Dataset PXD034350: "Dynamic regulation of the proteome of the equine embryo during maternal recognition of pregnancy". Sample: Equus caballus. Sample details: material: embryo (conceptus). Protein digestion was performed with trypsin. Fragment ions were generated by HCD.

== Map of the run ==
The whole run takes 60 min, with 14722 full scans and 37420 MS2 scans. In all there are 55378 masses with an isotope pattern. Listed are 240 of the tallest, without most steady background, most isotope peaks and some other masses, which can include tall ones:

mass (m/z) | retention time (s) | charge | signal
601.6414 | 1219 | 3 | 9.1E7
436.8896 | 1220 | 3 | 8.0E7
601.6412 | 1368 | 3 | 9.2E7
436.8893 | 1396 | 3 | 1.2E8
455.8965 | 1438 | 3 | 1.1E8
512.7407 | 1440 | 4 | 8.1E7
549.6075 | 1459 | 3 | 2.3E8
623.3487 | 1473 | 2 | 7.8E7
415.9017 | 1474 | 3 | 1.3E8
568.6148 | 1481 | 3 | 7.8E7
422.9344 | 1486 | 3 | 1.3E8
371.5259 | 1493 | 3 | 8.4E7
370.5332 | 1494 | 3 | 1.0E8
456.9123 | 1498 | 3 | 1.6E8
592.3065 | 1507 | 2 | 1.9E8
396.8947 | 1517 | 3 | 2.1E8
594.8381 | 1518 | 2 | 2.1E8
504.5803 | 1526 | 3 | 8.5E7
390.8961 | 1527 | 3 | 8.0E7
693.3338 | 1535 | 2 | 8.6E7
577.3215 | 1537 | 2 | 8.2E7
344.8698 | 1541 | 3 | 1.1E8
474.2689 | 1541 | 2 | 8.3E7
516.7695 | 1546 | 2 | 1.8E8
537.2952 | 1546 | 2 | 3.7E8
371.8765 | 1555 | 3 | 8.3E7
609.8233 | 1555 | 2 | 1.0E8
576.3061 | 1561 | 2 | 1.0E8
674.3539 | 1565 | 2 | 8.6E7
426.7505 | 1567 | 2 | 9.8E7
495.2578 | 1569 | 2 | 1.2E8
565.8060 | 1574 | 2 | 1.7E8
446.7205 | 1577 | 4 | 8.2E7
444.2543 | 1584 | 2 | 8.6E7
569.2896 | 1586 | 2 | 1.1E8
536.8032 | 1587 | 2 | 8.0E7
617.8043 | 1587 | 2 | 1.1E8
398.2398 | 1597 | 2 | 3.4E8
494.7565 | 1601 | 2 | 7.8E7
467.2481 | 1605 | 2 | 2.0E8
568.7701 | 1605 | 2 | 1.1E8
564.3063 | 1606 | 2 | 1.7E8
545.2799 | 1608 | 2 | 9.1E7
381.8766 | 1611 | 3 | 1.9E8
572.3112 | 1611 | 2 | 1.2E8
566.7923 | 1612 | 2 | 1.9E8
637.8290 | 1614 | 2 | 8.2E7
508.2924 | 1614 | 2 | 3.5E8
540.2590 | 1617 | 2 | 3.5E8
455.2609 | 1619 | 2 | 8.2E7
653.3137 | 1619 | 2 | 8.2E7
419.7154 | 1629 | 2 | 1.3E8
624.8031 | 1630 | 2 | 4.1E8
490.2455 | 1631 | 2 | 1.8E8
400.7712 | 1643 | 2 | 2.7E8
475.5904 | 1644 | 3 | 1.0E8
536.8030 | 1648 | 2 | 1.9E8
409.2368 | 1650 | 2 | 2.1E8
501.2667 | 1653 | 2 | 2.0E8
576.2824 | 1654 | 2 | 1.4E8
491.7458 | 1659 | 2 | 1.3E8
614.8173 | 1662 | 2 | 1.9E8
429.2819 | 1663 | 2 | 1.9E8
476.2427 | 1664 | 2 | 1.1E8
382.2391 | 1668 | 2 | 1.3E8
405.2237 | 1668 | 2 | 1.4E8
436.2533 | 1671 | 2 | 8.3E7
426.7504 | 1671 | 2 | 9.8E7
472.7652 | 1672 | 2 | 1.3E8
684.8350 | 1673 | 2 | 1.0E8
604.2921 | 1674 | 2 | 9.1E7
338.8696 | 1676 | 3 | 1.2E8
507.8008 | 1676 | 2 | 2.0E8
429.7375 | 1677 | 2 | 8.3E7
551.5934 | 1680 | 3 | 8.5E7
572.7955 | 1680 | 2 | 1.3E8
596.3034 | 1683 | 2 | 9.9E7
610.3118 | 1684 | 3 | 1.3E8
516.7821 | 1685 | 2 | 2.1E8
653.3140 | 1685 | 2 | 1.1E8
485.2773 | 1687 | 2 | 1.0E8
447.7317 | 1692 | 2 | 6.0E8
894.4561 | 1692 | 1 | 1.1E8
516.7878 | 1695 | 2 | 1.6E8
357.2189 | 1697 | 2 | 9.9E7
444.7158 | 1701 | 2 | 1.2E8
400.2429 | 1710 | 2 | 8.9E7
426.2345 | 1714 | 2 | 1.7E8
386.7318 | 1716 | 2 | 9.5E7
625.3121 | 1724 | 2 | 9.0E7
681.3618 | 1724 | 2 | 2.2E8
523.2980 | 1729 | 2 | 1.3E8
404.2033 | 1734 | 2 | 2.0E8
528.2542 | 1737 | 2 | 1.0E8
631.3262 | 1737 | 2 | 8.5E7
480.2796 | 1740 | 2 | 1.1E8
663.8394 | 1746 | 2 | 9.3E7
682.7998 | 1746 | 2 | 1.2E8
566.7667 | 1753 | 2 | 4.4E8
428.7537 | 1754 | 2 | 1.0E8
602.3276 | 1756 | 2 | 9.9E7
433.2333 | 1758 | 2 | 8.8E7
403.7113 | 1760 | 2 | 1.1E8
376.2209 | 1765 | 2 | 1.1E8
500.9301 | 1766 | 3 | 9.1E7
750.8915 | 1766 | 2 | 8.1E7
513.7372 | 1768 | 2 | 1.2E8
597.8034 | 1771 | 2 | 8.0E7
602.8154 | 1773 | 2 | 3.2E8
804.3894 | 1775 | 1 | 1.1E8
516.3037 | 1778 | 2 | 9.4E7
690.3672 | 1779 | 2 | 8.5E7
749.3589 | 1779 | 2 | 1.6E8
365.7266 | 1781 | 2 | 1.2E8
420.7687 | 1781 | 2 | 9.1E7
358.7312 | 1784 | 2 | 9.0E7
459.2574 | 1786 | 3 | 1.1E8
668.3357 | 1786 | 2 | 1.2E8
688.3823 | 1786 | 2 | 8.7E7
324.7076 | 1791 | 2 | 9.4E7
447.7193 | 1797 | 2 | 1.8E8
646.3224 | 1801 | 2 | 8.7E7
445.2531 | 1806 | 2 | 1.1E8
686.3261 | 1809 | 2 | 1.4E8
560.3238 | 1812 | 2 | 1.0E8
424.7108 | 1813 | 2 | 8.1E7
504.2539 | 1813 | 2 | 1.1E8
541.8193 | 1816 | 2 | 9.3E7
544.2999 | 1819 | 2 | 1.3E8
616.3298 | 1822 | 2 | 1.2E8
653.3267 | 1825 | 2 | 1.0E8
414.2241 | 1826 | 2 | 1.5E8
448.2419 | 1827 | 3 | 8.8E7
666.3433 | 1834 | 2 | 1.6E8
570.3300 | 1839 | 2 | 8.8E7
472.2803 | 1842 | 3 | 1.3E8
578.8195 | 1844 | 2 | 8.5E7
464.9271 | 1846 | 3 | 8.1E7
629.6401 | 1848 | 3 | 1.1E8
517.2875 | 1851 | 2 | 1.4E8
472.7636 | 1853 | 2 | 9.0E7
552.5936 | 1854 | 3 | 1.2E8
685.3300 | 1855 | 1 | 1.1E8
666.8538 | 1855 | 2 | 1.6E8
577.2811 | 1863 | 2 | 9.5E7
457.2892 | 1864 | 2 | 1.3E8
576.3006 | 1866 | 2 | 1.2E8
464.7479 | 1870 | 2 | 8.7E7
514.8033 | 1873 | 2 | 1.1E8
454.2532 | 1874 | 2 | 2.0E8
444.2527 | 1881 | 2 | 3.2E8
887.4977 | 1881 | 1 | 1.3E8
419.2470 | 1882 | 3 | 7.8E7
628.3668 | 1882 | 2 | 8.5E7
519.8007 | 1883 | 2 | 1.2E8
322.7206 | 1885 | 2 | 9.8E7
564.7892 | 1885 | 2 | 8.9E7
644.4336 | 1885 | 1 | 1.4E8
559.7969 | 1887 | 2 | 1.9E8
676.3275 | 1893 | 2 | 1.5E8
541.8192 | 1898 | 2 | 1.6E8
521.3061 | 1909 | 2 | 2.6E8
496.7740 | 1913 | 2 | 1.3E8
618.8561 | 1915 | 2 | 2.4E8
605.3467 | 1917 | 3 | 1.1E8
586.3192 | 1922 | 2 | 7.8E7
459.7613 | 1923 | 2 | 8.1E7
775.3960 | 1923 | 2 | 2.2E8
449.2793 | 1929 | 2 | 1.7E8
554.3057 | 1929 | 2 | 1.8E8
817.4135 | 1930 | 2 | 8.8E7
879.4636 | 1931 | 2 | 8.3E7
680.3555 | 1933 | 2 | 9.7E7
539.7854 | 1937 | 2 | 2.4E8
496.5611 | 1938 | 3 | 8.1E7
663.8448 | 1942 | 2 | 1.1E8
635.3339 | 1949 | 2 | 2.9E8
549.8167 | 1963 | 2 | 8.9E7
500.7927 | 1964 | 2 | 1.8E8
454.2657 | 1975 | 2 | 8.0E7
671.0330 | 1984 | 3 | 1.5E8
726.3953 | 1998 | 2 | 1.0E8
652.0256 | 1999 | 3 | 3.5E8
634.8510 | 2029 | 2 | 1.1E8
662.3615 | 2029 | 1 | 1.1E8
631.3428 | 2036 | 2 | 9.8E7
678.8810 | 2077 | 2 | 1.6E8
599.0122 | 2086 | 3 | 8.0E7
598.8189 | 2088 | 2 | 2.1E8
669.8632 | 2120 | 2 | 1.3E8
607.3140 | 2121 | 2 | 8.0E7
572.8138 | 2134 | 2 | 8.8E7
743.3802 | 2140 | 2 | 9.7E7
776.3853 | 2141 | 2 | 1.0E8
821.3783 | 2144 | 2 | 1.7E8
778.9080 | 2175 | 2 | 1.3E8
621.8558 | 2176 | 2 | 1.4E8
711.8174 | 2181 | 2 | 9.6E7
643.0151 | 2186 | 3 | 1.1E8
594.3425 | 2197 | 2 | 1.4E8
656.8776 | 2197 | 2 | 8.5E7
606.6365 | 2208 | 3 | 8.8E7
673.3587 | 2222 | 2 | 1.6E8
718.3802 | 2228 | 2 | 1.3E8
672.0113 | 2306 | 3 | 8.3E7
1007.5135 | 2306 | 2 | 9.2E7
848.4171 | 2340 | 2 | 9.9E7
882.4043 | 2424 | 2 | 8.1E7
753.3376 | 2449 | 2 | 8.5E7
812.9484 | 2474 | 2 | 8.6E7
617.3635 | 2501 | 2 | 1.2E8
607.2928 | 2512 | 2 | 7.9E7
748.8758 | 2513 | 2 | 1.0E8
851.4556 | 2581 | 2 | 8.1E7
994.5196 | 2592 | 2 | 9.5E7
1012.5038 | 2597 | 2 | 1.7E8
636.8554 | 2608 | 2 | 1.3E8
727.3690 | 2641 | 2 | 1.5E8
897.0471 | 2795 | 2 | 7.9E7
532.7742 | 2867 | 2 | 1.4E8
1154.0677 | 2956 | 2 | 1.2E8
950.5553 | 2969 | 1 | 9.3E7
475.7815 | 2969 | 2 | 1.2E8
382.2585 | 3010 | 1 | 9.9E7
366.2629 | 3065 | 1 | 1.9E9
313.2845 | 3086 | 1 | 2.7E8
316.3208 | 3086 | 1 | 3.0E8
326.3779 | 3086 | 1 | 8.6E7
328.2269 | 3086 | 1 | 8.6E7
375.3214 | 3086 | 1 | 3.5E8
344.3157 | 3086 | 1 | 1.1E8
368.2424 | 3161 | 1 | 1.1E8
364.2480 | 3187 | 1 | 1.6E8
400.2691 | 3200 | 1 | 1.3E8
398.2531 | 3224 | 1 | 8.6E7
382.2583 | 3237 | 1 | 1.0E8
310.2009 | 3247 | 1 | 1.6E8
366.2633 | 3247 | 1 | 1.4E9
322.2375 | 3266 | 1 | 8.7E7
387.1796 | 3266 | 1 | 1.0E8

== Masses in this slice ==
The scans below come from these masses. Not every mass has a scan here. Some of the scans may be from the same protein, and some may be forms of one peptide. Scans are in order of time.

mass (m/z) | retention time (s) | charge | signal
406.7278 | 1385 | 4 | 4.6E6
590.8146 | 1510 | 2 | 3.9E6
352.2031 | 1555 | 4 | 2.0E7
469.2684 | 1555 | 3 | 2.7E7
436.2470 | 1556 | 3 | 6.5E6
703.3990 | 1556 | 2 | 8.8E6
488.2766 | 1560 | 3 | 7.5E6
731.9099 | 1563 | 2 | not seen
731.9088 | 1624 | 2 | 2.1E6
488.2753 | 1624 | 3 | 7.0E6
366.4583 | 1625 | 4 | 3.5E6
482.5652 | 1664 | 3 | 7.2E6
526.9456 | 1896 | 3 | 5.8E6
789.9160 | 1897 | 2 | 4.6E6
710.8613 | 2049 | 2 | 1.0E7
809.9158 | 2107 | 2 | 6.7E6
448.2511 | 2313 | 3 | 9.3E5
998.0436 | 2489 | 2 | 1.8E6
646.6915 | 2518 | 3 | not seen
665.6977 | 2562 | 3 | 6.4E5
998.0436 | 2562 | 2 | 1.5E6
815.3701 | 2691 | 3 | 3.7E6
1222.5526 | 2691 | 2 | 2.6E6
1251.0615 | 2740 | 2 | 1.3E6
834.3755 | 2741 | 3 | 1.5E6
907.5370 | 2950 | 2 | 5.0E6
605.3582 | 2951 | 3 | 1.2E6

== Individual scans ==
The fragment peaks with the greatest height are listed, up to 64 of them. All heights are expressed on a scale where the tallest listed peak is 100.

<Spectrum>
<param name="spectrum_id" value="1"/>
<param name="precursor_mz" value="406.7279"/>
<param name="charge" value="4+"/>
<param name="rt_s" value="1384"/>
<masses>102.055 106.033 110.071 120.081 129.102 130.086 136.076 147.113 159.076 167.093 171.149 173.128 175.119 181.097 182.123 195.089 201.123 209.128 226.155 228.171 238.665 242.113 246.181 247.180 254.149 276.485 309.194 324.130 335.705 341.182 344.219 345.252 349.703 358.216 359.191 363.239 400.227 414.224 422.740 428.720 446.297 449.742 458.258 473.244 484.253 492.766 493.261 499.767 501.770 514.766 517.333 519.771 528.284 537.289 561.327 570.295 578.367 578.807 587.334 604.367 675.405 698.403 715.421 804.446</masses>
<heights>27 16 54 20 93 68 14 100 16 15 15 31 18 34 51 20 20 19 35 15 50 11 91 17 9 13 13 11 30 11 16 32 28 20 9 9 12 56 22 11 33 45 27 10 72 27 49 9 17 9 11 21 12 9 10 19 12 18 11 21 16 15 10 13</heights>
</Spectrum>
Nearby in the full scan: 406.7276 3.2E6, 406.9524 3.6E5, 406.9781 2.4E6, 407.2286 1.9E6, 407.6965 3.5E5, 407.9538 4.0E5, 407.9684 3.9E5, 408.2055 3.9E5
Peak labels:
147.113,y1+ +K
246.181,y2+ +V
345.252,y3+ +V
173.128,y3++
446.297,y4+ +T
517.333,y5+ +A
604.367,y6+ +S
675.405,y7+ +A
804.446,y8+ +E
499.767,y10++ +GH
493.261,b14+++
129.102,y1-H2O+
130.086,y1-NH3+
228.171,y2-H2O+
587.334,y6-NH3+
324.130,GHE internal
359.191,SATV internal
102.055,E immonium
110.071,H immonium
Peptide: [Carbamidomethyl]-KPMVLGHEASATVVK (35%) or KPMVLGH[Carbamidomethyl]EASATVVK (25%) or KPM[Carbamidomethyl]VLGHEASATVVK (10%)
Source protein: Sorbitol dehydrogenase (SORD, F7A1C3), if the peptide is right

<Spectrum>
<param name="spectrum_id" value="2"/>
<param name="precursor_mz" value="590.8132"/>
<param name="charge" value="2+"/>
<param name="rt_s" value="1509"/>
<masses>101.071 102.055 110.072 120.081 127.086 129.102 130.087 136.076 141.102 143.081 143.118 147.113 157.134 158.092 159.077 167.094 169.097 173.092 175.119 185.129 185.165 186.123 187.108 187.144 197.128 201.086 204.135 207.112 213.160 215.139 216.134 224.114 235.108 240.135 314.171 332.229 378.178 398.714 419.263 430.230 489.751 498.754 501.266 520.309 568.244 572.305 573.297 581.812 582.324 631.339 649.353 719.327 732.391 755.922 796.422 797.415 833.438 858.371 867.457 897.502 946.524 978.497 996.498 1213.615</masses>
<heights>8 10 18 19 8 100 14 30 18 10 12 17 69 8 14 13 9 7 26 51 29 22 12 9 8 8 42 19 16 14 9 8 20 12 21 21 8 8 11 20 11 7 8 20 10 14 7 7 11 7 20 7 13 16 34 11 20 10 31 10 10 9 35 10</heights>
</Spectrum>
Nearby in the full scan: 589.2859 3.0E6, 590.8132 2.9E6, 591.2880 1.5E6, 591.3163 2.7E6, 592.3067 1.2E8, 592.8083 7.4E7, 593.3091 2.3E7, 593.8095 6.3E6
Peak labels:
147.113,y1+ +K
332.229,y2+ +K[Carbamidomethyl]
419.263,y3+ +S
520.309,y4+ +T
649.353,y5+ +E
796.422,y6+ +F
398.714,y6++
867.457,y7+ +A
996.498,y8+ +E
498.754,y8++
185.129,b2+ +AL
314.171,b3+ +E
129.102,y1-H2O+
130.087,y1-NH3+
631.339,y5-H2O+
978.497,y8-H2O+
489.751,y8-H2O++
157.134,a2+
581.812,precursor-H2O++
102.055,E immonium
120.081,F immonium
Peptide: ALEAFETSK[Carbamidomethyl]K (65%) or ALEAFETSKK[Carbamidomethyl] (10%)
Source protein: Sorbitol dehydrogenase (SORD, F7A1C3), if the peptide is right

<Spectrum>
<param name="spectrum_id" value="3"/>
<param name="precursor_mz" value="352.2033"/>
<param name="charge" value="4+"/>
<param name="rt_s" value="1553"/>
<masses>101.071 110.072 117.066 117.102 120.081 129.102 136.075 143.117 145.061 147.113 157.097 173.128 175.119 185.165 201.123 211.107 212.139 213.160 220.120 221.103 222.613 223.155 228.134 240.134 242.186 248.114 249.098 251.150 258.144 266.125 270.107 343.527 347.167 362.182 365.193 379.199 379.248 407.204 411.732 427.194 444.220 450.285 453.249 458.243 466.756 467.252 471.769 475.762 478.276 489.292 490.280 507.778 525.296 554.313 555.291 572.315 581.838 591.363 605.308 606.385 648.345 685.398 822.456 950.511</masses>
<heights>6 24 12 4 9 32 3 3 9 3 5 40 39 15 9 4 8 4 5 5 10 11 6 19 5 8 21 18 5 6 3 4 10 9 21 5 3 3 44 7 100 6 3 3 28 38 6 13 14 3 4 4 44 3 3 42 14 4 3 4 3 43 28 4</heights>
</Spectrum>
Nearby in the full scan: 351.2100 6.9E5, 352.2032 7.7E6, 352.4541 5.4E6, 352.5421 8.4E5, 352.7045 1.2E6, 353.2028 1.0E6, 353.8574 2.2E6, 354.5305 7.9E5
Peak labels:
175.119,y1+ +R
347.167,y3+ +GD
444.220,y4+ +P
222.613,y4++
572.315,y5+ +K
685.398,y6+ +L
822.456,y7+ +H
411.732,y7++
950.511,y8+ +Q
475.762,y8++
525.296,y9++ +V
581.838,y10++ +L
157.097,b2+ +VG
427.194,y4-NH3+
555.291,y5-NH3+
466.756,y8-H2O++
467.252,y8-NH3++
129.102,a2+
117.066,GS-CO internal
145.061,GS internal
173.128,SL-CO internal
185.165,LV-CO internal
201.123,SL internal
213.160,LV internal
223.155,HL-CO internal
228.134,VQ internal
240.134,GSL-H2O internal
242.186,LK internal
251.150,HL internal
258.144,GSL internal
266.125,QH internal
270.107,PGD internal
365.193,VQH internal
379.248,HLK internal
478.276,LVQH internal
101.071,Q immonium
110.072,H immonium
Peptide: VGSLVQHLKPGDR (99%)
Source protein: Sorbitol dehydrogenase (SORD, F7A1C3)

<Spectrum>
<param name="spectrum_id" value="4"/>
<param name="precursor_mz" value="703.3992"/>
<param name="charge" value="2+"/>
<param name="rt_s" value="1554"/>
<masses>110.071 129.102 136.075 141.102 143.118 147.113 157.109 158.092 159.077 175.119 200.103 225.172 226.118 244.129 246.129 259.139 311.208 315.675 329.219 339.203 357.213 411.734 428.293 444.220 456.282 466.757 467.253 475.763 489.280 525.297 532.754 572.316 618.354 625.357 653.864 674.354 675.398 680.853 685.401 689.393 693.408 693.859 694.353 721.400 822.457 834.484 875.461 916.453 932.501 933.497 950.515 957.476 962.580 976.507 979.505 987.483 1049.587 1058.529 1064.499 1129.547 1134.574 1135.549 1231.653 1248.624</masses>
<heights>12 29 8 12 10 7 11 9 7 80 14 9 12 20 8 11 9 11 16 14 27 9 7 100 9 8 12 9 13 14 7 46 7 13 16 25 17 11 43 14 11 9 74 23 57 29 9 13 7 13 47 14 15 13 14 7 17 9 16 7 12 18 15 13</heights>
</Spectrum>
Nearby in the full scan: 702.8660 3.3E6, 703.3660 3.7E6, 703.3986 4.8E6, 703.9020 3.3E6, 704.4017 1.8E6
The same neutral mass as scan 3, in a different charge state and at about the same time. Shared peaks include scan 3's y4+, y5+, y6+, y7+, y7++, y8+, y8++ and y9++.
Peak labels:
175.119,y1+ +R
444.220,y4+ +PGD
572.316,y5+ +K
685.401,y6+ +L
822.457,y7+ +H
411.734,y7++
950.515,y8+ +Q
475.763,y8++
1049.587,y9+ +V
525.297,y9++
625.357,y11++ +SL
653.864,y12++ +G
244.129,b3+ +VGS
357.213,b4+ +L
456.282,b5+ +V
721.400,b7+ +QH
834.484,b8+ +L
962.580,b9+ +K
157.109,y1-H2O+
158.092,y1-NH3+
932.501,y8-H2O+
933.497,y8-NH3+
466.757,y8-H2O++
467.253,y8-NH3++
226.118,b3-H2O+
339.203,b4-H2O+
129.102,a2+
329.219,a4+
693.408,a7+
110.071,H immonium
Peptide: VGSLVQHLKPGDR (99%)
Source protein: Sorbitol dehydrogenase (SORD, F7A1C3)

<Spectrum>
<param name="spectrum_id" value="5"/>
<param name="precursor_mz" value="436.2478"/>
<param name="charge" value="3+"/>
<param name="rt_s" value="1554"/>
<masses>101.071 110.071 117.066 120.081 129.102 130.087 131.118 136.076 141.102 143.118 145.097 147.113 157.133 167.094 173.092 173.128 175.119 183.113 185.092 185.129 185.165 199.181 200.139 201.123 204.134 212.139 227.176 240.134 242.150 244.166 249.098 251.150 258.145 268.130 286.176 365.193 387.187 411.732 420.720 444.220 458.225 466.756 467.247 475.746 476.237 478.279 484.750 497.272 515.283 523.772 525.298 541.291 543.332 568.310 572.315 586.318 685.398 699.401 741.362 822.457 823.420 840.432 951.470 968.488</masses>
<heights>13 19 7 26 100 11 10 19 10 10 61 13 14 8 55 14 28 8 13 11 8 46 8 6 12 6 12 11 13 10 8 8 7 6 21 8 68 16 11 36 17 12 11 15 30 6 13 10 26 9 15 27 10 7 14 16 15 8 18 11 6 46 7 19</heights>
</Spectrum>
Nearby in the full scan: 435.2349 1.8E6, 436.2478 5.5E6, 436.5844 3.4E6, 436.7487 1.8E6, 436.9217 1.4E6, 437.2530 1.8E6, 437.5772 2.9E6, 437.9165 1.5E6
Compared with scan 4, this peptide measures about 99.06 Da lighter. The two peak together, so the shorter may have broken off the longer in the ion source. The peaks in common include that scan's y1+, y4+, y5+, y6+, y7+, y7++ and y9++. Moved by the same mass: scan 4's b4+ to 258.145 (b3+ here).
Peak labels:
175.119,y1+ +R
444.220,y4+ +PGD
572.315,y5+ +K
685.398,y6+ +L
822.457,y7+ +H
411.732,y7++
525.298,y9++ +VQ
258.145,b3+ +GSL
466.756,y8-H2O++
467.247,y8-NH3++
240.134,b3-H2O+
117.066,a2+
101.071,Q immonium
110.071,H immonium
Peptide: GSLVQHLKPGDR (99%)
Source protein: Sorbitol dehydrogenase (SORD, F7A1C3)

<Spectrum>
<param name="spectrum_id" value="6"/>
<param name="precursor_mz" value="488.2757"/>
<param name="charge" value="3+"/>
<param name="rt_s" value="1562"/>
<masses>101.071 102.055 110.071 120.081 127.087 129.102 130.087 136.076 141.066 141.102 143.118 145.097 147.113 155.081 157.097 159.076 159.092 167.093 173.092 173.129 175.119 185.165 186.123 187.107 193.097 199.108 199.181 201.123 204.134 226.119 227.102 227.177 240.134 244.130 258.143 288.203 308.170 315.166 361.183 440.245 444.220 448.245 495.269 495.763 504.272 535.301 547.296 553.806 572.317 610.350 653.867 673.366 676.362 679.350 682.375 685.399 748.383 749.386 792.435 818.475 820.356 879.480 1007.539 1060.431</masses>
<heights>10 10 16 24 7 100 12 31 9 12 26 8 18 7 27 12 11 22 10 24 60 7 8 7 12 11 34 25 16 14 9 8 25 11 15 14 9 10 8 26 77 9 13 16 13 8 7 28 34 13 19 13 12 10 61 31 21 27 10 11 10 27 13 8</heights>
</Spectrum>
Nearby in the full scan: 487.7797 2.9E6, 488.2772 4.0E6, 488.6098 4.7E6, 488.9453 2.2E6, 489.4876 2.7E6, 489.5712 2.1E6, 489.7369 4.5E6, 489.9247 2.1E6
Against scan 3, the neutral mass is about 57.02 Da heavier. The peaks in common include scan 3's b2+, y1+, y4+, y5+ and y6+. Shifted by that mass, divided by the ion's charge: scan 3's y7+ to 879.480, y7++ to 440.245, y8+ to 1007.539, y8++ to 504.272, y9++ to 553.806.
Peak labels:
175.119,y1+ +R
444.220,y4+ +PGD
572.317,y5+ +K
685.399,y6+ +L
879.480,y7+ +H[Carbamidomethyl]
440.245,y7++
1007.539,y8+ +Q
504.272,y8++
553.806,y9++ +V
610.350,y10++ +L
653.867,y11++ +S
682.375,y12++ +G
157.097,b2+ +VG
244.130,b3+ +S
495.269,y8-H2O++
495.763,y8-NH3++
673.366,y12-H2O++
226.119,b3-H2O+
129.102,a2+
127.087,PG-CO internal
155.081,PG internal
173.129,SL-CO internal
201.123,SL internal
240.134,GSL-H2O internal
258.143,GSL internal
308.170,H[Carbamidomethyl]L internal
535.301,LVQH[Carbamidomethyl] internal
101.071,Q immonium
110.071,H immonium
Peptide: VGSLVQH[Carbamidomethyl]LKPGDR (90%)
Source protein: Sorbitol dehydrogenase (SORD, F7A1C3)

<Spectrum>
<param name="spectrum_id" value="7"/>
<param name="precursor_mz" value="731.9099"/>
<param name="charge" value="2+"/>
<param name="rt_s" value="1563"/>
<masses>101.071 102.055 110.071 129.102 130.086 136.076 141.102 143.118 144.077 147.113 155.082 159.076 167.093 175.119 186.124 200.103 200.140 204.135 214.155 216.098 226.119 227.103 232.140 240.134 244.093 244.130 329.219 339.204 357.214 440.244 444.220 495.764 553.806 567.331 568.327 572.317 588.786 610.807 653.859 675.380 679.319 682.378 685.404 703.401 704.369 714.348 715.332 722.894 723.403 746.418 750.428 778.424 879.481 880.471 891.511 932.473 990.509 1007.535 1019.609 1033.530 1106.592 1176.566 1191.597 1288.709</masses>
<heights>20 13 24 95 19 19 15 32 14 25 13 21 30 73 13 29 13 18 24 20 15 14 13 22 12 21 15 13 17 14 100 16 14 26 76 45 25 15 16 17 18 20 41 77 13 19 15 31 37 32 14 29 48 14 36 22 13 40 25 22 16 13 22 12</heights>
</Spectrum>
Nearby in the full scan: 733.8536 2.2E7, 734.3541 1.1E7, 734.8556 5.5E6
Same neutral mass as scan 6, at another charge and at about the same time. Recurring here: scan 6's y5+, y6+, y7+, y7++, y8+, y9++, y11++ and y12++.
Peak labels:
175.119,y1+ +R
444.220,y4+ +PGD
572.317,y5+ +K
685.404,y6+ +L
879.481,y7+ +H[Carbamidomethyl]
440.244,y7++
1007.535,y8+ +Q
1106.592,y9+ +V
553.806,y9++
653.859,y11++ +SL
682.378,y12++ +G
244.130,b3+ +VGS
357.214,b4+ +L
778.424,b7+ +VQH[Carbamidomethyl]
891.511,b8+ +L
1019.609,b9+ +K
1288.709,b12+ +PGD
990.509,y8-NH3+
495.764,y8-NH3++
226.119,b3-H2O+
339.204,b4-H2O+
129.102,a2+
329.219,a4+
750.428,a7+
722.894,precursor-H2O++
723.403,precursor-NH3++
155.082,PG internal
101.071,Q immonium
110.071,H immonium
Peptide: VGSLVQH[Carbamidomethyl]LKPGDR (90%)
Source protein: Sorbitol dehydrogenase (SORD, F7A1C3)

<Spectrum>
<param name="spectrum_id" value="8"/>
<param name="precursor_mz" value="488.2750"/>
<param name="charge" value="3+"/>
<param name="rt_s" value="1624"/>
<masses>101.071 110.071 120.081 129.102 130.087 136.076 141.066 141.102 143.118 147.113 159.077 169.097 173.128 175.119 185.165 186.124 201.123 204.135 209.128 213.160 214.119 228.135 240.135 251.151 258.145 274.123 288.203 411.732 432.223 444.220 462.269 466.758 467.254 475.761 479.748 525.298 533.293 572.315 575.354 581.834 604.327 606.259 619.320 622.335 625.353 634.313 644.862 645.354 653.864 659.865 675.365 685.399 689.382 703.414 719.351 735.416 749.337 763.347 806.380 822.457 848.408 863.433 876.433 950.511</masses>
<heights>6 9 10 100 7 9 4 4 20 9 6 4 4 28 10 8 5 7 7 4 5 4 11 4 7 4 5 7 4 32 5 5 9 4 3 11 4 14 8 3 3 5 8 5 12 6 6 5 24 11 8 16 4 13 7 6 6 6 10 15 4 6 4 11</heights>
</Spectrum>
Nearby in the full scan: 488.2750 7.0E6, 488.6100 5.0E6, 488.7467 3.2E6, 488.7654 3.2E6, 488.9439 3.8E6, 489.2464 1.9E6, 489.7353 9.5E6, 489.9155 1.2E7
The same neutral mass as scan 7, in a different charge state. A modification may sit on another residue here, which would move the fragments between the two sites. The peaks in common include that scan's y1+, y4+, y5+ and y6+.
Peak labels:
175.119,y1+ +R
444.220,y4+ +PGD
572.315,y5+ +K
685.399,y6+ +L
822.457,y7+ +H
411.732,y7++
950.511,y8+ +Q
475.761,y8++
525.298,y9++ +V
581.834,y10++ +L
625.353,y11++ +S
653.864,y12++ +G
214.119,b2+ +[Carbamidomethyl]-VG
466.758,y8-H2O++
645.354,y12-NH3++
129.102,a1+
186.124,a2+
173.128,SL-CO internal
185.165,LV-CO internal
201.123,SL internal
213.160,LV internal
228.135,VQ internal
240.135,GSL-H2O internal
251.151,HL internal
258.145,GSL internal
101.071,Q immonium
110.071,H immonium
Peptide: [Carbamidomethyl]-VGSLVQHLKPGDR (85%)
Source protein: Sorbitol dehydrogenase (SORD, F7A1C3)

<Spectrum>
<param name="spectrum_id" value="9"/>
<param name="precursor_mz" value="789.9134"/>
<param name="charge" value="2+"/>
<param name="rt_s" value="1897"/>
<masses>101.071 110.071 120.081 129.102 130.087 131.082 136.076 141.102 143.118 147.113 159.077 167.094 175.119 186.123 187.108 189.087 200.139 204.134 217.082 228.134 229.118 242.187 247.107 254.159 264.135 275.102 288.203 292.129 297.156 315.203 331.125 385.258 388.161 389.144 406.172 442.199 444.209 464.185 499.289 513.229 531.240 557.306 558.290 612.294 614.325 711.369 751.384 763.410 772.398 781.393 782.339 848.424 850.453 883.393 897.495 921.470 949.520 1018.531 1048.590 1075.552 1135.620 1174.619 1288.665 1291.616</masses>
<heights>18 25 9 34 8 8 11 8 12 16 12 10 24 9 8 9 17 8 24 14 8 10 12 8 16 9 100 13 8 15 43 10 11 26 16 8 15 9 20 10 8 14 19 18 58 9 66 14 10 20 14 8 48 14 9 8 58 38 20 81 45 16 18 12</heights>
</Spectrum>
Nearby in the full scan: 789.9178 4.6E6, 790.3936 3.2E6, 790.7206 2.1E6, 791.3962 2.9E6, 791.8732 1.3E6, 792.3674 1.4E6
Peak labels:
175.119,y1+ +R
288.203,y2+ +L
557.306,y5+ +PGD
614.325,y6+ +G
751.384,y7+ +H
850.453,y8+ +V
949.520,y9+ +V
1048.590,y10+ +V
1135.620,y11+ +S
217.082,b2+ +SE
331.125,b3+ +N
444.209,b4+ +L
531.240,b5+ +S
1291.616,b13+
513.229,b5-H2O+
612.294,b6-H2O+
711.369,b7-H2O+
189.087,a2+
187.108,SV internal
200.139,NL-CO internal
228.134,NL internal
229.118,DL internal
110.071,H immonium
Peptide: SENLSVVVHGPGDLR (99%)
Source protein: Sorbitol dehydrogenase (SORD, F7A1C3)

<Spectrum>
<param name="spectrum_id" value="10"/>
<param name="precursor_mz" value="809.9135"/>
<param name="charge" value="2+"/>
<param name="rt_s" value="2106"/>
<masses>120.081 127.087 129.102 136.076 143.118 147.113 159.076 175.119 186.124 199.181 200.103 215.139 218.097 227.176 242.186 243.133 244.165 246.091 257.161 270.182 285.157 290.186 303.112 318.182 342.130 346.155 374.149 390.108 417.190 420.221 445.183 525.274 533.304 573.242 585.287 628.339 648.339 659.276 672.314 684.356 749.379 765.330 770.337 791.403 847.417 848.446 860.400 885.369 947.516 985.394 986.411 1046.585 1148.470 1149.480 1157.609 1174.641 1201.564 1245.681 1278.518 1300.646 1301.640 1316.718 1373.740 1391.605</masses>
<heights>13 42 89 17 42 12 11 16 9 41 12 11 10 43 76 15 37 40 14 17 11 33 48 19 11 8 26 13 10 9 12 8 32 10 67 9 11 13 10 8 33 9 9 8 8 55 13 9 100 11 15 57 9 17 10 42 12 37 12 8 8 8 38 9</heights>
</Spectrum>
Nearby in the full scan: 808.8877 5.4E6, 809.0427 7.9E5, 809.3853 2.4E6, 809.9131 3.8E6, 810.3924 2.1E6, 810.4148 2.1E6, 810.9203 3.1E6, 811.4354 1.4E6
Peak labels:
175.119,y1+ +R
420.221,y4+ +SAS
533.304,y5+ +L
749.379,y7+ +TD
848.446,y8+ +V
947.516,y9+ +V
1046.585,y10+ +V
1174.641,y11+ +Q
1245.681,y12+ +A
1316.718,y13+ +A
1373.740,y14+ +G
246.091,b2+ +[Carbamyl]-AM
303.112,b3+ +G
374.149,b4+ +A
445.183,b5+ +A
573.242,b6+ +Q
672.314,b7+ +V
1157.609,y11-NH3+
218.097,a2+
346.155,a4+
417.190,a5+
159.076,SA internal
200.103,AQ internal
Peptide: [Carbamyl]-AMGAAQVVVTDLSASR (80%)
Source protein: Sorbitol dehydrogenase (SORD, F7A1C3), if the peptide is right

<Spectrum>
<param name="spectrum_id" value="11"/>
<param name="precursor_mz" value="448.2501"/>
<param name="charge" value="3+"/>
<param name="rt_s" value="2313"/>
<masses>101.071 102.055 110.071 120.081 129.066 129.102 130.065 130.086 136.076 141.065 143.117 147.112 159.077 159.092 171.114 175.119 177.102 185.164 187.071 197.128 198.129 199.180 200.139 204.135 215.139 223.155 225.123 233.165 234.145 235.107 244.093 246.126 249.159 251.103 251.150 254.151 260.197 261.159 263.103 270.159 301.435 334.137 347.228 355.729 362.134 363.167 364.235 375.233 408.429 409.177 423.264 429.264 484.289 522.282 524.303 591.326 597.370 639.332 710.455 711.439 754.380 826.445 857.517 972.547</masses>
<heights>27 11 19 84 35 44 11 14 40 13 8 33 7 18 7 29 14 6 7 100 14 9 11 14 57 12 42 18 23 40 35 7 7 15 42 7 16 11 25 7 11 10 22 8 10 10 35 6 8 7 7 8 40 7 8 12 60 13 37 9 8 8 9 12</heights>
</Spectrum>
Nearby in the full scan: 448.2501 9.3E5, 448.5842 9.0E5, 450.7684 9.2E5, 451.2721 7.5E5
Peak labels:
147.112,y1+ +K
234.145,y2+ +S
347.228,y3+ +I
484.289,y4+ +H
597.370,y5+ +L
710.455,y6+ +I
355.729,y6++
857.517,y7+ +F
429.264,y7++
972.547,y8+ +D
129.102,y1-H2O+
130.086,y1-NH3+
225.123,b2-H2O+
102.055,a1+
215.139,a2+
244.093,GAD internal
334.137,ADF internal
364.235,ILH internal
110.071,H immonium
120.081,F immonium
Peptide: ELGADFILHISK (99%)
Source protein: Sorbitol dehydrogenase (SORD, F7A1C3)

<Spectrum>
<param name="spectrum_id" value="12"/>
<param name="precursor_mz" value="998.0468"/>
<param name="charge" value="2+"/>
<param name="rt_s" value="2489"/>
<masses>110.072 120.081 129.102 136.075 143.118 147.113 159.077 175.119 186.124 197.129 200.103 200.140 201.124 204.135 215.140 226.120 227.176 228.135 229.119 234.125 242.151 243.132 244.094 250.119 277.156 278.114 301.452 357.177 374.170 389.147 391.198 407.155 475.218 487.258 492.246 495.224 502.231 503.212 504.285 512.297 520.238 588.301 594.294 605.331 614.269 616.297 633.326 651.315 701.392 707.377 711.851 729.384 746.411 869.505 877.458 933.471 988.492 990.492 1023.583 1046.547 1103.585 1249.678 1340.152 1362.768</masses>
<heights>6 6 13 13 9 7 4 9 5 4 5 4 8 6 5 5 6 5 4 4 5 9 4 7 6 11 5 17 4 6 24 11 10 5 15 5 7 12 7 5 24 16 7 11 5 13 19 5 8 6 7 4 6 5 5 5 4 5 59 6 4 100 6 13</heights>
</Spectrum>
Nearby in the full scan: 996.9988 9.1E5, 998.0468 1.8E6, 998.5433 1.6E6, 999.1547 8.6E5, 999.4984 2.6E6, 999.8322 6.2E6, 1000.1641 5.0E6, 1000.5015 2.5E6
Peak labels:
147.113,y1+ +K
869.505,y7+
1023.583,y9+ +PG
512.297,y9++
1249.678,y11+ +PE
1362.768,y12+ +I
243.132,b2+ +LE
357.177,b3+ +N
520.238,b4+ +Y
633.326,b5+ +L
746.411,b6+ +I
129.102,y1-H2O+
502.231,b4-H2O+
503.212,b4-NH3+
616.297,b5-NH3+
729.384,b6-NH3+
215.140,a2+
492.246,a4+
605.331,a5+
227.176,LI internal
244.094,EN internal
250.119,NY-CO internal
277.156,YL internal
278.114,NY internal
389.147,ENY-H2O internal
391.198,NYL internal
407.155,ENY internal
504.285,NYLI internal
136.075,Y immonium
Peptide: LENYLIPEPGPNE[Carbamidomethyl]VLLK (65%)
Source protein: Sorbitol dehydrogenase (SORD, F7A1C3), if the peptide is right

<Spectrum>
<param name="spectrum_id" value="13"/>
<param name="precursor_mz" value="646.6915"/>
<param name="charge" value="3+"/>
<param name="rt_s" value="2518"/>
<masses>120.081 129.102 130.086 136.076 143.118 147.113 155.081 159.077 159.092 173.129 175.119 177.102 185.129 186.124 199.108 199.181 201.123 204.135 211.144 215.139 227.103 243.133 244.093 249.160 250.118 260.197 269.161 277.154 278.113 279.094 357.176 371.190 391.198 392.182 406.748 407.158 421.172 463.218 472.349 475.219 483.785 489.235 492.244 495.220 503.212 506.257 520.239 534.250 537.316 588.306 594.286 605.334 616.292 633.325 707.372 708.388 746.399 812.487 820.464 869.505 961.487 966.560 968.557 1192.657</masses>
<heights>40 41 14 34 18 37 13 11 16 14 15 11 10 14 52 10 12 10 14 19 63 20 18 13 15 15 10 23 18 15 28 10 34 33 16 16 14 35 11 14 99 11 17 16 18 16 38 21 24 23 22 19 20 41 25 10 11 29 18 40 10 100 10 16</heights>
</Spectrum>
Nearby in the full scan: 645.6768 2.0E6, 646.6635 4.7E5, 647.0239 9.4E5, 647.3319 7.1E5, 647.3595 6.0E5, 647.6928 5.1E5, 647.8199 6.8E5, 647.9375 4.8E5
Peak labels:
147.113,y1+ +K
260.197,y2+ +L
472.349,y4+ +VL
812.487,y7+ +PNE
406.748,y7++
869.505,y8+ +G
966.560,y9+ +P
483.785,y9++
1192.657,y11+ +PE
243.133,b2+ +LE
357.176,b3+ +N
520.239,b4+ +Y
633.325,b5+ +L
129.102,y1-H2O+
130.086,y1-NH3+
503.212,b4-NH3+
616.292,b5-NH3+
215.139,a2+
492.244,a4+
155.081,PG internal
199.108,PE-CO internal
211.144,IP internal
227.103,PE internal
244.093,EN internal
249.160,YL-CO internal
250.118,NY-CO internal
277.154,YL internal
278.113,NY internal
391.198,NYL internal
407.158,ENY internal
495.220,PGPNE internal
594.286,PGPNEV internal
136.076,Y immonium
Peptide: LENYLIPEPGPNEVLLK (99%)
Source protein: Sorbitol dehydrogenase (SORD, F7A1C3)

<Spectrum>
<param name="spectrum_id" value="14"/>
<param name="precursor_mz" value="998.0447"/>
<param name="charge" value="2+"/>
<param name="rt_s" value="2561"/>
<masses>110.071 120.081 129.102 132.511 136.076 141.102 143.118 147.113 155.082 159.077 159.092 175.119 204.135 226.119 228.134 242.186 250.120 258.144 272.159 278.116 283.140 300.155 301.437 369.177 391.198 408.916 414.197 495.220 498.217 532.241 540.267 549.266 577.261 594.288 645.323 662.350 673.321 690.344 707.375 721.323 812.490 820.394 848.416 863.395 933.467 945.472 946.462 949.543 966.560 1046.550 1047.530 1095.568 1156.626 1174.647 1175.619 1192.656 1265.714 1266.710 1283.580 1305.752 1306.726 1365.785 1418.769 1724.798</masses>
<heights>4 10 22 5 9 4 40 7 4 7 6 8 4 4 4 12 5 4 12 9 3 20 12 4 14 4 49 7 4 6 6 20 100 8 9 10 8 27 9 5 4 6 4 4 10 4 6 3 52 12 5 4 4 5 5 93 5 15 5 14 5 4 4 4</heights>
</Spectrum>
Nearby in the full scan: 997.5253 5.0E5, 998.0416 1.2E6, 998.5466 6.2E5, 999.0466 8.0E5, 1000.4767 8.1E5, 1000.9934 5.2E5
Against scan 13, this peptide measures about 57.02 Da heavier. The peaks in common include that scan's y1+, y7+, y9+ and y11+. Moved by the same mass: that scan's b2+ to 300.155, b3+ to 414.197, b4+ to 577.261, b5+ to 690.344.
Peak labels:
147.113,y1+ +K
812.490,y7+
966.560,y9+ +PG
1192.656,y11+ +PE
1305.752,y12+ +I
300.155,b2+ +[Carbamidomethyl]-LE
414.197,b3+ +N
577.261,b4+ +Y
690.344,b5+ +L
129.102,y1-H2O+
242.186,y2-H2O+
949.543,y9-NH3+
1174.647,y11-H2O+
673.321,b5-NH3+
143.118,a1+
272.159,a2+
549.266,a4+
662.350,a5+
155.082,PG internal
250.120,NY-CO internal
278.116,NY internal
391.198,NYL internal
495.220,PGPNE internal
594.288,PGPNEV internal
136.076,Y immonium
Peptide: [Carbamidomethyl]-LENYLIPEPGPNEVLLK (65%) or LE[Carbamidomethyl]NYLIPEPGPNEVLLK (10%)
Source protein: Sorbitol dehydrogenase (SORD, F7A1C3), if the peptide is right

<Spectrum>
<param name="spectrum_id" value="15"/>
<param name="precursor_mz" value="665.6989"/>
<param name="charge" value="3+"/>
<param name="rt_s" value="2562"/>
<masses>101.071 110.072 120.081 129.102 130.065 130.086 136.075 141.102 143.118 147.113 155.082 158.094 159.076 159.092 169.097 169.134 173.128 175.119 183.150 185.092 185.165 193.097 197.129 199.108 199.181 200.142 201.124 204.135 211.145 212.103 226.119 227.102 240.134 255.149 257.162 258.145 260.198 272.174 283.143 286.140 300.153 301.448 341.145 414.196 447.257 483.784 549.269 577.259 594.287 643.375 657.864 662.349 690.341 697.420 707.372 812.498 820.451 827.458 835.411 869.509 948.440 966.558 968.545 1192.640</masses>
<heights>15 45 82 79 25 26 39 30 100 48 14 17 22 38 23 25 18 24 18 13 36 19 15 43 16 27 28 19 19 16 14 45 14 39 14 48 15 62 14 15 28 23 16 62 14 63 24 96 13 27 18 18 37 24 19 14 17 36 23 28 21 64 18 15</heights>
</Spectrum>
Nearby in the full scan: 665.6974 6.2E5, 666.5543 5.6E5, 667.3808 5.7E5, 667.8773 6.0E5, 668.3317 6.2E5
Relative to scan 13, this peptide measures about 57.02 Da heavier. Shared peaks include scan 13's y1+, y2+, y7+, y8+, y9+, y9++ and y11+. Moved by the same mass: that scan's b2+ to 300.153, b3+ to 414.196, b4+ to 577.259, b5+ to 690.341.
Peak labels:
147.113,y1+ +K
260.198,y2+ +L
812.498,y7+
869.509,y8+ +G
966.558,y9+ +P
483.784,y9++
1192.640,y11+ +PE
300.153,b2+ +[Carbamidomethyl]-LE
414.196,b3+ +N
577.259,b4+ +Y
690.341,b5+ +L
129.102,y1-H2O+
130.086,y1-NH3+
697.420,y6-H2O+
143.118,a1+
549.269,a4+
662.349,a5+
341.145,PNE internal
594.287,PGPNEV internal
136.075,Y immonium
Peptide: [Carbamidomethyl]-LENYLIPEPGPNEVLLK (70%) or LE[Carbamidomethyl]NYLIPEPGPNEVLLK (5%)
Source protein: Sorbitol dehydrogenase (SORD, F7A1C3), if the peptide is right

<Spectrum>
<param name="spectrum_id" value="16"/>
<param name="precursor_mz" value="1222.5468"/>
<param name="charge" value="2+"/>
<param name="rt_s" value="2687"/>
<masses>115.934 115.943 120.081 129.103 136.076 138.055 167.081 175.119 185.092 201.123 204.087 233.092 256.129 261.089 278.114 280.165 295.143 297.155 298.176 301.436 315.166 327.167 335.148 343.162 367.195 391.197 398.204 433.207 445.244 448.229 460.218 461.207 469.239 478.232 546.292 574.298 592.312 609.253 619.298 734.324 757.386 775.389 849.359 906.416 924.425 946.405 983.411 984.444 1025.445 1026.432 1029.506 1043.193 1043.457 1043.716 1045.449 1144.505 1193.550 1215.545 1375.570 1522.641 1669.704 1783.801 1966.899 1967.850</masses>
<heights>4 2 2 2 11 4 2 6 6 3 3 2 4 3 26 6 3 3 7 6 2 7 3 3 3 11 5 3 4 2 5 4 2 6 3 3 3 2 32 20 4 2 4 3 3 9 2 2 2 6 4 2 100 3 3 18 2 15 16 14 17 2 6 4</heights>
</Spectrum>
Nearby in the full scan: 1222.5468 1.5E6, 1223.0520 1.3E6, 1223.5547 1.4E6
Peak labels:
175.119,y1+ +R
335.148,y2+ +C[Carbamidomethyl]
448.229,y3+ +L
619.298,y5+ +GN
734.324,y6+ +D
849.359,y7+ +D
946.405,y8+ +P
1043.457,y9+ +P
1144.505,y10+ +T
1215.545,y11+ +A
1375.570,y12+ +C[Carbamidomethyl]
1522.641,y13+ +F
1669.704,y14+ +F
278.114,b2+ +YN
391.197,b3+ +L
478.232,b4+ +S
1025.445,y9-H2O+
1026.432,y9-NH3+
261.089,b2-NH3+
460.218,b4-H2O+
461.207,b4-NH3+
757.386,b7-H2O+
167.081,SP-H2O internal
185.092,SP internal
201.123,LS internal
280.165,LSP-H2O internal
295.143,FF internal
297.155,NLS-H2O internal
298.176,LSP internal
315.166,NLS internal
367.195,ATPP internal
445.244,PSIF internal
592.312,PSIFF internal
120.081,F immonium
136.076,Y immonium
Peptide: YNLSPSIFFC[Carbamidomethyl]ATPPDDGNLC[Carbamidomethyl]R (90%)
Source protein: Sorbitol dehydrogenase (SORD, F7A1C3)

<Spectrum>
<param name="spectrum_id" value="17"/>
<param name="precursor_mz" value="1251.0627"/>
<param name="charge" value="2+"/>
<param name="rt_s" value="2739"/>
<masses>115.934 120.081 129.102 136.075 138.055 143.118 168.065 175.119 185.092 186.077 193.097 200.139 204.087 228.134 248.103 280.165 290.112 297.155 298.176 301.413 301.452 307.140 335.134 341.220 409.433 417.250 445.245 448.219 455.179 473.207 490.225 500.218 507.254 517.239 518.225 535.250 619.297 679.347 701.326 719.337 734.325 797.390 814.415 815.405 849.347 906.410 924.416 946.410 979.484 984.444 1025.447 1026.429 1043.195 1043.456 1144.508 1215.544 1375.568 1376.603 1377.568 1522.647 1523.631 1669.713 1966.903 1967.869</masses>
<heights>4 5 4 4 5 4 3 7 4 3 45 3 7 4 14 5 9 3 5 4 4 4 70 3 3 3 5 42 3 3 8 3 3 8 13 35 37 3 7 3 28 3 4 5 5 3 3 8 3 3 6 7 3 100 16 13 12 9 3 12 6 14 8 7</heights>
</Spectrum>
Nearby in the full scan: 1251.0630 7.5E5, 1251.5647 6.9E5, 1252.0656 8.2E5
Against scan 16, this peptide measures about 57.03 Da heavier. Shared peaks include that scan's y7+, y8+, y9+, y10+, y11+, y12+, y13+ and y14+. Moved by the same mass: scan 16's b3+ to 448.219, b4+ to 535.250.
Peak labels:
175.119,y1+ +R
619.297,y5+
734.325,y6+ +D
849.347,y7+ +D
946.410,y8+ +P
1043.456,y9+ +P
1144.508,y10+ +T
1215.544,y11+ +A
1375.568,y12+ +C[Carbamidomethyl]
1522.647,y13+ +F
1669.713,y14+ +F
1966.903,y17+ +PSI
335.134,b2+ +[Carbamidomethyl]-YN
448.219,b3+ +L
535.250,b4+ +S
719.337,b6+ +PS
979.484,b8+ +IF
1025.447,y9-H2O+
1026.429,y9-NH3+
517.239,b4-H2O+
518.225,b4-NH3+
701.326,b6-H2O+
814.415,b7-H2O+
815.405,b7-NH3+
193.097,a1+
307.140,a2+
507.254,a4+
185.092,SP internal
200.139,NL-CO internal
228.134,NL internal
280.165,LSP-H2O internal
298.176,LSP internal
445.245,PSIF internal
455.179,FFC[Carbamidomethyl] internal
120.081,F immonium
136.075,Y immonium
Peptide: [Carbamidomethyl]-YNLSPSIFFC[Carbamidomethyl]ATPPDDGNLC[Carbamidomethyl]R (75%)
Source protein: Sorbitol dehydrogenase (SORD, F7A1C3), if the peptide is right

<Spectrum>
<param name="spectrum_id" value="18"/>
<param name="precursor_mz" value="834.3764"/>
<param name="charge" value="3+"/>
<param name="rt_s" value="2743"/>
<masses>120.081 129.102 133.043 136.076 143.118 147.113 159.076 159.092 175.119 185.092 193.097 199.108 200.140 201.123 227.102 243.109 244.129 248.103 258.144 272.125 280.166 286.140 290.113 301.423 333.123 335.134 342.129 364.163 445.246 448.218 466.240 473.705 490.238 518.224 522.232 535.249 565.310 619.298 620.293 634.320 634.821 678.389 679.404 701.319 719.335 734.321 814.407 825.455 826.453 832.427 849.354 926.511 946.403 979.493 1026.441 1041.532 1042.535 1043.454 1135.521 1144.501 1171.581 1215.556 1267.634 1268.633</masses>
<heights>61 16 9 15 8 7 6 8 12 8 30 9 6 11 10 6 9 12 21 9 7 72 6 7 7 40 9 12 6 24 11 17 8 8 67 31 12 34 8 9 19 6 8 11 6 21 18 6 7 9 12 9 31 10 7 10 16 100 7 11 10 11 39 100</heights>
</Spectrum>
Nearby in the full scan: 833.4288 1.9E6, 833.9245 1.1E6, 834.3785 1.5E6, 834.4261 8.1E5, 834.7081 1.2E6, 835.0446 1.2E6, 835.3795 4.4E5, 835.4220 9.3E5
Compared with scan 16, the neutral mass is about 57.03 Da heavier. Shared peaks include that scan's y1+, y5+, y6+, y7+, y8+, y9+ and y10+. Shifted by that mass: that scan's b2+ to 335.134, b3+ to 448.218, b4+ to 535.249.
Peak labels:
175.119,y1+ +R
619.298,y5+
734.321,y6+ +D
849.354,y7+ +D
946.403,y8+ +P
473.705,y8++
1043.454,y9+ +P
522.232,y9++
1144.501,y10+ +T
335.134,b2+ +[Carbamidomethyl]-YN
448.218,b3+ +L
535.249,b4+ +S
719.335,b6+ +PS
832.427,b7+ +I
979.493,b8+ +F
1026.441,y9-NH3+
518.224,b4-NH3+
701.319,b6-H2O+
814.407,b7-H2O+
193.097,a1+
185.092,SP internal
199.108,TP internal
201.123,LS internal
272.125,SPS internal
333.123,C[Carbamidomethyl]AT internal
445.246,PSIF internal
120.081,F immonium
133.043,C(cam) immonium
136.076,Y immonium
Peptide: [Carbamidomethyl]-YNLSPSIFFC[Carbamidomethyl]ATPPDDGNLC[Carbamidomethyl]R (70%)
Source protein: Sorbitol dehydrogenase (SORD, F7A1C3), if the peptide is right

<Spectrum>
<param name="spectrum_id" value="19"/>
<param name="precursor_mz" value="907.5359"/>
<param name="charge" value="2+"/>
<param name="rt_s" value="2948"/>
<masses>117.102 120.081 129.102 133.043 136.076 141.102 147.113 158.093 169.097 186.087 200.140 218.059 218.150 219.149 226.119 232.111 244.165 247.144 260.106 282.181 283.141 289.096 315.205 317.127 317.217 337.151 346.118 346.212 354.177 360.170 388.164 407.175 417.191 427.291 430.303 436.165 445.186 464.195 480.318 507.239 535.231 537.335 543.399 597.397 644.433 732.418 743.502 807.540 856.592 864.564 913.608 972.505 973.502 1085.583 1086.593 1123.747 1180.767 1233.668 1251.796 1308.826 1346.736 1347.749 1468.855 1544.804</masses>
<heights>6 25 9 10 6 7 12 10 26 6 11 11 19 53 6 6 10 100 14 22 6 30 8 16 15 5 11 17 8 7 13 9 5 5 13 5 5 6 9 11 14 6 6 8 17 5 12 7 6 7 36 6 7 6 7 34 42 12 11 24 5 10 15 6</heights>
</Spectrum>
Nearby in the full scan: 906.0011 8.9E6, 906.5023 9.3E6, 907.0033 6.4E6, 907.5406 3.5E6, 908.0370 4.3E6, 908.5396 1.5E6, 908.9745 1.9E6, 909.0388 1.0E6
Peak labels:
147.113,y1+ +K
218.150,y2+ +A
317.217,y3+ +V
430.303,y4+ +L
644.433,y6+ +TL
743.502,y7+ +V
856.592,y8+ +L
913.608,y9+ +G
1123.747,y11+ +PI
1180.767,y12+ +G
1251.796,y13+ +A
1308.826,y14+ +G
1468.855,y15+ +C[Carbamidomethyl]
247.144,b2+ +VF
346.212,b3+ +V
129.102,y1-H2O+
200.140,y2-H2O+
219.149,a2+
186.087,GAG internal
218.059,C[Carbamidomethyl]G internal
226.119,AGP internal
232.111,VC[Carbamidomethyl]-CO internal
260.106,VC[Carbamidomethyl] internal
283.141,GAGP internal
289.096,C[Carbamidomethyl]GA internal
317.127,VC[Carbamidomethyl]G internal
346.118,C[Carbamidomethyl]GAG internal
388.164,VC[Carbamidomethyl]GA internal
407.175,FVC[Carbamidomethyl] internal
427.291,LVTL internal
464.195,FVC[Carbamidomethyl]G internal
480.318,PIGLV internal
120.081,F immonium
133.043,C(cam) immonium
Peptide: VFVC[Carbamidomethyl]GAGPIGLVTLLVAK (99%)
Source protein: Sorbitol dehydrogenase (SORD, F7A1C3)

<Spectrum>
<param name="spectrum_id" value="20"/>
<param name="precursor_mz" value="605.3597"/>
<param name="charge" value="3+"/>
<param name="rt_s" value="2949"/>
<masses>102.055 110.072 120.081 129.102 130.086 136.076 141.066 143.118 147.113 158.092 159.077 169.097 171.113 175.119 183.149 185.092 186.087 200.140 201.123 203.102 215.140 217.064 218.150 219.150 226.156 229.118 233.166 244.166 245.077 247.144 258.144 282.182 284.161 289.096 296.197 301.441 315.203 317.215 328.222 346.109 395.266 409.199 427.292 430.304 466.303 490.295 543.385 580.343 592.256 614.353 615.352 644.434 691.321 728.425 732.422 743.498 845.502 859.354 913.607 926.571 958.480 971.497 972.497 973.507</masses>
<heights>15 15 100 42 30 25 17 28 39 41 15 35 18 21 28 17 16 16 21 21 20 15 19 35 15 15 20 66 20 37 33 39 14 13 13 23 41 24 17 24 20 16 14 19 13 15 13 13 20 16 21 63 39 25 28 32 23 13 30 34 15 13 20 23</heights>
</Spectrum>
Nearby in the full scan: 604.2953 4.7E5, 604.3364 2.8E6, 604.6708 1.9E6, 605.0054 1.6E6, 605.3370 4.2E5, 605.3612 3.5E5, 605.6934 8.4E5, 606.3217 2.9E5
Same neutral mass as scan 19, in a different charge state and at about the same time. The peaks in common include scan 19's b2+, y1+, y2+, y3+, y4+, y6+, y7+ and y9+.
Peak labels:
147.113,y1+ +K
218.150,y2+ +A
317.215,y3+ +V
430.304,y4+ +L
543.385,y5+ +L
644.434,y6+ +T
743.498,y7+ +V
913.607,y9+ +GL
247.144,b2+ +VF
691.321,b7+
958.480,b10+ +PIG
129.102,y1-H2O+
130.086,y1-NH3+
200.140,y2-H2O+
201.123,y2-NH3+
219.150,a2+
186.087,GAG internal
289.096,C[Carbamidomethyl]GA internal
328.222,TLL internal
427.292,LVTL internal
120.081,F immonium
Peptide: VFVC[Carbamidomethyl]GAGPIGLVTLLVAK (99%)
Source protein: Sorbitol dehydrogenase (SORD, F7A1C3)

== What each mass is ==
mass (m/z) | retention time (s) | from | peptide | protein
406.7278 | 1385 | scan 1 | [Carbamidomethyl]-KPMVLGHEASATVVK (only a guess) | SORD, if the peptide is right
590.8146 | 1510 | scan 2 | ALEAFETSK[Carbamidomethyl]K (uncertain) | SORD, if the peptide is right
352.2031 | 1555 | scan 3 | VGSLVQHLKPGDR | SORD
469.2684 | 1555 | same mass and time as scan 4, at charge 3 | VGSLVQHLKPGDR | SORD
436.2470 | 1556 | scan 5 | GSLVQHLKPGDR | SORD
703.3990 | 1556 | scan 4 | VGSLVQHLKPGDR | SORD
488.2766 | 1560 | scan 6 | VGSLVQH[Carbamidomethyl]LKPGDR | SORD
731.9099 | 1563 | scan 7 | VGSLVQH[Carbamidomethyl]LKPGDR | SORD
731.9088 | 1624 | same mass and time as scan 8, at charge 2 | [Carbamidomethyl]-VGSLVQHLKPGDR | SORD
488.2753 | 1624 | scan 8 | [Carbamidomethyl]-VGSLVQHLKPGDR | SORD
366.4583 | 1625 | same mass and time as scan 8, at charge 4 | [Carbamidomethyl]-VGSLVQHLKPGDR | SORD
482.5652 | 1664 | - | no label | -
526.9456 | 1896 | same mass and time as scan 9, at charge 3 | SENLSVVVHGPGDLR | SORD
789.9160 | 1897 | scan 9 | SENLSVVVHGPGDLR | SORD
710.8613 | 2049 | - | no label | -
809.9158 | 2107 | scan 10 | [Carbamyl]-AMGAAQVVVTDLSASR (uncertain) | SORD, if the peptide is right
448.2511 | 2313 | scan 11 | ELGADFILHISK | SORD
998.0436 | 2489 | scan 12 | LENYLIPEPGPNE[Carbamidomethyl]VLLK (uncertain) | SORD, if the peptide is right
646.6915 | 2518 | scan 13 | LENYLIPEPGPNEVLLK | SORD
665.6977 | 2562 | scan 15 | [Carbamidomethyl]-LENYLIPEPGPNEVLLK (uncertain) | SORD, if the peptide is right
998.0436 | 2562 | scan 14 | [Carbamidomethyl]-LENYLIPEPGPNEVLLK (uncertain) | SORD, if the peptide is right
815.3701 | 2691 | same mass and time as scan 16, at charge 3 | YNLSPSIFFC[Carbamidomethyl]ATPPDDGNLC[Carbamidomethyl]R | SORD
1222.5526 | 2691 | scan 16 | YNLSPSIFFC[Carbamidomethyl]ATPPDDGNLC[Carbamidomethyl]R | SORD
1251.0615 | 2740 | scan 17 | [Carbamidomethyl]-YNLSPSIFFC[Carbamidomethyl]ATPPDDGNLC[Carbamidomethyl]R (uncertain) | SORD, if the peptide is right
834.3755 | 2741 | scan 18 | [Carbamidomethyl]-YNLSPSIFFC[Carbamidomethyl]ATPPDDGNLC[Carbamidomethyl]R (uncertain) | SORD, if the peptide is right
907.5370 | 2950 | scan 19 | VFVC[Carbamidomethyl]GAGPIGLVTLLVAK | SORD
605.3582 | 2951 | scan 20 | VFVC[Carbamidomethyl]GAGPIGLVTLLVAK | SORD

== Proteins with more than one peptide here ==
- Scans 3, 4, 5, 6, 7, 8, 9, 11, 13, 16, 19 and 20: 7 peptides of Sorbitol dehydrogenase (SORD, F7A1C3). These scans cover residues 6-37, 78-90, 110-130, 175-192 and 214-225 of its 356 residues. Scans 1, 2, 10, 12, 14, 15, 17 and 18 may belong here too.